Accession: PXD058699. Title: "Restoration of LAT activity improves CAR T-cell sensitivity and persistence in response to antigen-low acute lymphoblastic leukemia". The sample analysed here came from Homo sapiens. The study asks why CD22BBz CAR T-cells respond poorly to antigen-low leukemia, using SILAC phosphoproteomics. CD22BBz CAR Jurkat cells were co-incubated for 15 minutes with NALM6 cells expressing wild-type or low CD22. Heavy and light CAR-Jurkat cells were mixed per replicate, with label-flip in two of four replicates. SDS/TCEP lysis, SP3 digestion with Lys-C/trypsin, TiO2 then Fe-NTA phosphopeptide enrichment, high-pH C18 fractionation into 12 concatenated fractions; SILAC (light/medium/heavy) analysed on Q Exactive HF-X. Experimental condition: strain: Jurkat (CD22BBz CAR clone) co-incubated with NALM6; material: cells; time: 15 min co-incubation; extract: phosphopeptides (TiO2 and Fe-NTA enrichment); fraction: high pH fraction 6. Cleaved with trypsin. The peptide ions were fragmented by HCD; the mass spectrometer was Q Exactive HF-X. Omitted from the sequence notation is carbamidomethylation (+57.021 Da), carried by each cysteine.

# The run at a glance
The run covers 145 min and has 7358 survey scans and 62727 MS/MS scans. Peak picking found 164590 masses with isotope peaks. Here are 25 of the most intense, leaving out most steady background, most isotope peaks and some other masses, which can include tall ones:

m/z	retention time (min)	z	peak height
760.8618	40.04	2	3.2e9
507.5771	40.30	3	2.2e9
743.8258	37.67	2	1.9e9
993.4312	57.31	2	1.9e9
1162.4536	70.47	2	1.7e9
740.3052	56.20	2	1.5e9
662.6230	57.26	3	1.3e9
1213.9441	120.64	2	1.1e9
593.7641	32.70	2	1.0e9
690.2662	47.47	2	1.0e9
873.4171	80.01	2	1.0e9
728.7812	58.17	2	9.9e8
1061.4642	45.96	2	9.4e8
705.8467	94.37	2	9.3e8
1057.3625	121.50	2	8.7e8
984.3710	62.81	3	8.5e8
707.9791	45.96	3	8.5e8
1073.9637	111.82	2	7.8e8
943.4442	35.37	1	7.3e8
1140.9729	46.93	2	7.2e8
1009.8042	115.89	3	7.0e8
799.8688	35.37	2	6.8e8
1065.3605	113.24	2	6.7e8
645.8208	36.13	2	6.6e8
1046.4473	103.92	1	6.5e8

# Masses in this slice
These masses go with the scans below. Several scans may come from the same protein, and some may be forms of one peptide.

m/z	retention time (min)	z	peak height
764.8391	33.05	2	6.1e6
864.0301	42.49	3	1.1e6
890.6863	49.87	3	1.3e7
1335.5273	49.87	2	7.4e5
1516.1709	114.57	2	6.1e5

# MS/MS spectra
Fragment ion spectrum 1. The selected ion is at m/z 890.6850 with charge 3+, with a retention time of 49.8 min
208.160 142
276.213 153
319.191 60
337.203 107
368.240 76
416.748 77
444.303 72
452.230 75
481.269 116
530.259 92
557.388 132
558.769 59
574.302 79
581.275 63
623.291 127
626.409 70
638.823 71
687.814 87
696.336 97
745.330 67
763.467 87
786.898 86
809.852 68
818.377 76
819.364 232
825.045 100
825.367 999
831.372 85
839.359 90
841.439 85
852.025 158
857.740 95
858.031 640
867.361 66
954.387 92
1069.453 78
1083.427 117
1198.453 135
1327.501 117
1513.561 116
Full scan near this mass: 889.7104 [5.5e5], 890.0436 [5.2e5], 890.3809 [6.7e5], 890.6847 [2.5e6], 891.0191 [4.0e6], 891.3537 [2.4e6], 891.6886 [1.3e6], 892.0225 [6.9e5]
Identified fragments:
| m/z | ion |
|---|---|
| 208.160 | y2 +GK(+4) |
| 337.203 | y3 +E |
| 452.230 | y4 +D |
| 581.275 | y5 +E |
| 839.359 | y7 +EE |
| 954.387 | y8 +D |
| 1083.427 | y9 +E |
| 1198.453 | y10 +D |
| 1327.501 | y11 +E |
| 1513.561 | y13 +GE |
| 276.213 | b2 +R(+6)L |
| 444.303 | b4 +PA |
| 557.388 | b5 +L |
| 319.191 | y3-H2O |
| 626.409 | b6-H3PO4 |
| 763.467 | b7-H3PO4 |
| 530.259 | b9-H3PO4²⁺ |
| 558.769 | b10-H3PO4²⁺ |
| 623.291 | b11-H3PO4²⁺ |
| 687.814 | b12-H3PO4²⁺ |
| 745.330 | b13-H3PO4²⁺ |
| 809.852 | b14-H3PO4²⁺ |
| 867.361 | b15-H3PO4²⁺ |
| 858.031 | parent-H3PO4³⁺ |
Rank 1: R(+6)LPALS(ph)HS(ph)EGEEDEDEEEDEGK(+4)
Confidence in the match: very high
From: Peregrin (BRPF1, P55201)

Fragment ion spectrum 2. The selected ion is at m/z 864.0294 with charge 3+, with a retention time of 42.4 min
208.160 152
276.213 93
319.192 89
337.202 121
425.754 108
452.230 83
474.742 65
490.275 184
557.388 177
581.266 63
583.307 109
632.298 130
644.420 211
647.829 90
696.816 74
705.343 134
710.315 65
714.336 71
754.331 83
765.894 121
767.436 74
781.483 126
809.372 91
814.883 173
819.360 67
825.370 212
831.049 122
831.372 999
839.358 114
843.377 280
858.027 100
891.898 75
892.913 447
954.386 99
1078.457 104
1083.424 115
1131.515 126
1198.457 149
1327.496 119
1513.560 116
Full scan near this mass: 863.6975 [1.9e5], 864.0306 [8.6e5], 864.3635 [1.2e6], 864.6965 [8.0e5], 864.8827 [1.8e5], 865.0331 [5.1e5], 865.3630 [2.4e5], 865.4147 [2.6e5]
Compared with scan 1, this peptide measures about 79.97 Da lighter. Shared peaks include that scan's y3, y4, y7, y8, y9, y10, y11 and y13.
Identified fragments:
| m/z | ion |
|---|---|
| 208.160 | y2 +GK(+4) |
| 337.202 | y3 +E |
| 452.230 | y4 +D |
| 710.315 | y6 +EE |
| 839.358 | y7 +E |
| 954.386 | y8 +D |
| 1083.424 | y9 +E |
| 1198.457 | y10 +D |
| 1327.496 | y11 +E |
| 1513.560 | y13 +GE |
| 276.213 | b2 +R(+6)L |
| 557.388 | b5 +PAL |
| 644.420 | b6 +S |
| 781.483 | b7 +H |
| 474.742 | b8²⁺ +S(ph) |
| 632.298 | b11²⁺ +EGE |
| 696.816 | b12²⁺ +E |
| 754.331 | b13²⁺ +D |
| 319.192 | y3-H2O |
| 425.754 | b8-H3PO4²⁺ |
| 490.275 | b9-H3PO4²⁺ |
| 583.307 | b11-H3PO4²⁺ |
| 647.829 | b12-H3PO4²⁺ |
| 705.343 | b13-H3PO4²⁺ |
| 891.898 | b16-H3PO4²⁺ |
| 1078.457 | b19-H3PO4²⁺ |
| 831.372 | parent-H3PO4³⁺ |
| 858.027 | parent-H2O³⁺ |
Rank 1: R(+6)LPALSHS(ph)EGEEDEDEEEDEGK(+4)
Confidence in the match: very high
From: Peregrin (BRPF1, P55201)

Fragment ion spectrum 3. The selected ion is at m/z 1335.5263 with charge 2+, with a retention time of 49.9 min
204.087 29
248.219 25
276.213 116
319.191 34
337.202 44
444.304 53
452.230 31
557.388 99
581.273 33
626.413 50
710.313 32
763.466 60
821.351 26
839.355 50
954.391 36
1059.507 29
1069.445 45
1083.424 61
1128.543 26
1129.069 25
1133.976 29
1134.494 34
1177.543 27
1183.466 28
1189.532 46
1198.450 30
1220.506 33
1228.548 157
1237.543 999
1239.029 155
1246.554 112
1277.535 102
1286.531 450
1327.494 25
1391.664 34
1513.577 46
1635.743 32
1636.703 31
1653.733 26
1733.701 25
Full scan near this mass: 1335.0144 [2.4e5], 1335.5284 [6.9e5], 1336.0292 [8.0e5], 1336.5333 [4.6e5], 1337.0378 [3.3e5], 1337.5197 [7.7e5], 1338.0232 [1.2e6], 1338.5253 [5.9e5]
The same neutral mass as scan 1, at another charge and at about the same time. Shared peaks include scan 1's y4, y5, y7, y8, y9, y10, y11 and y13.
Identified fragments:
| m/z | ion |
|---|---|
| 337.202 | y3 +EGK(+4) |
| 452.230 | y4 +D |
| 581.273 | y5 +E |
| 710.313 | y6 +E |
| 839.355 | y7 +E |
| 954.391 | y8 +D |
| 1083.424 | y9 +E |
| 1198.450 | y10 +D |
| 1327.494 | y11 +E |
| 1513.577 | y13 +GE |
| 276.213 | b2 +R(+6)L |
| 444.304 | b4 +PA |
| 557.388 | b5 +L |
| 319.191 | y3-H2O |
| 821.351 | y7-H2O |
| 626.413 | b6-H3PO4 |
| 763.466 | b7-H3PO4 |
| 1059.507 | b9-H3PO4 |
| 1733.701 | b15-H3PO4 |
| 248.219 | a2 |
| 1286.531 | parent-H3PO4²⁺ |
Rank 1: R(+6)LPALS(ph)HS(ph)EGEEDEDEEEDEGK(+4)
Confidence in the match: very high
From: Peregrin (BRPF1, P55201)

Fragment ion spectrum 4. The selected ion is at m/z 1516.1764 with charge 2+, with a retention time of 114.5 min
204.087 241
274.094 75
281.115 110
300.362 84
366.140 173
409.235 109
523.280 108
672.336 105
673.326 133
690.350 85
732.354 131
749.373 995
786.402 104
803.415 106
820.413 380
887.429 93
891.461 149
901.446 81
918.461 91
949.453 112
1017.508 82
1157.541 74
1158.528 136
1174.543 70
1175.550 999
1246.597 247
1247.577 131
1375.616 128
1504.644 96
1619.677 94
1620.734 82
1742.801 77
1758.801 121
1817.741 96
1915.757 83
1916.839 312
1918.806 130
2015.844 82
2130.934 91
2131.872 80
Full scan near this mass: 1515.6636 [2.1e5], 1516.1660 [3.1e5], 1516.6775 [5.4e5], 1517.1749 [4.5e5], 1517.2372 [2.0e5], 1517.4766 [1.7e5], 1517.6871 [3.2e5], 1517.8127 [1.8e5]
Identified fragments:
| m/z | ion |
|---|---|
| 409.235 | y4 |
| 523.280 | y5 +N |
| 749.373 | y7 +PE |
| 820.413 | y8 +A |
| 949.453 | y9 +E |
| 1175.550 | y11 +PE |
| 1246.597 | y12 +A |
| 1375.616 | y13 +E |
| 1504.644 | y14 +E |
| 1619.677 | y15 +D |
| 1915.757 | y17 +S(ph)E |
| 690.350 | b6 |
| 803.415 | b7 +L |
| 918.461 | b8 +D |
| 1017.508 | b9 +V |
| 732.354 | y7-NH3 |
| 1157.541 | y11-H2O |
| 1158.528 | y11-NH3 |
| 1817.741 | y17-H3PO4 |
| 1916.839 | y18-H3PO4 |
| 2130.934 | y20-H3PO4 |
| 672.336 | b6-H2O |
| 673.326 | b6-NH3 |
| 786.402 | b7-NH3 |
| 901.446 | b8-NH3 |
| 1758.801 | b16-H3PO4 |
| 366.140 | VVS(ph) internal |
Rank 1: ISIFDNLDVVS(ph)EDEEAPEEAPENGSNK(+4)
Confidence in the match: very high
From: Peregrin (BRPF1, P55201)

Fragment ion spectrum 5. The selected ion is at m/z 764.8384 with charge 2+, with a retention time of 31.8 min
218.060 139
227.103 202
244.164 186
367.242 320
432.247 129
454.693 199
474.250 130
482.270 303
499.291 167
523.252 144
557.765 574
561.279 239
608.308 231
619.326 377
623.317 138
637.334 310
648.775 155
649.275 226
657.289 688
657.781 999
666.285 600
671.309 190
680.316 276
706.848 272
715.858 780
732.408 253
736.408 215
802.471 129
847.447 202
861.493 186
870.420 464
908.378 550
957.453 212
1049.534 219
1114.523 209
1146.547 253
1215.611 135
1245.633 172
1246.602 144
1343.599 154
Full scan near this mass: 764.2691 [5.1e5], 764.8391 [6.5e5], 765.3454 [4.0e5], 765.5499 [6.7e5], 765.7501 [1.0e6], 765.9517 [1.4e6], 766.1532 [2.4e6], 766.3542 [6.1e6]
Identified fragments:
| m/z | ion |
|---|---|
| 637.334 | y6 |
| 736.408 | y7 +V |
| 1049.534 | y10 +PSE |
| 657.289 | y12²⁺ +PS(ph) |
| 619.326 | y6-H2O |
| 847.447 | y8-H2O |
| 1215.611 | y12-H3PO4 |
| 608.308 | y12-H3PO4²⁺ |
| 648.775 | y12-NH3²⁺ |
| 715.858 | parent-H3PO4²⁺ |
| 649.275 | y12-NH3²⁺ 13C |
Rank 1: QSPS(ph)PSEVSQSPGR(+6)
Confidence in the match: low
From: Peregrin (BRPF1, P55201), if the peptide is right

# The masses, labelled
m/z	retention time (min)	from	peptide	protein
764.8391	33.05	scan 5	QSPS(ph)PSEVSQSPGR(+6) (only a guess)	BRPF1, if the peptide is right
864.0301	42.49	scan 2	R(+6)LPALSHS(ph)EGEEDEDEEEDEGK(+4)	BRPF1
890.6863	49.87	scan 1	R(+6)LPALS(ph)HS(ph)EGEEDEDEEEDEGK(+4)	BRPF1
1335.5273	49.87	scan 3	R(+6)LPALS(ph)HS(ph)EGEEDEDEEEDEGK(+4)	BRPF1
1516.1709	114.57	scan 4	ISIFDNLDVVS(ph)EDEEAPEEAPENGSNK(+4)	BRPF1

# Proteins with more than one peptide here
- Scans 1, 2, 3 and 4: 2 peptides of Peregrin (BRPF1, P55201). These scans cover residues 110-136 and 455-476 of its 1214 residues. Scan 5 may belong here too.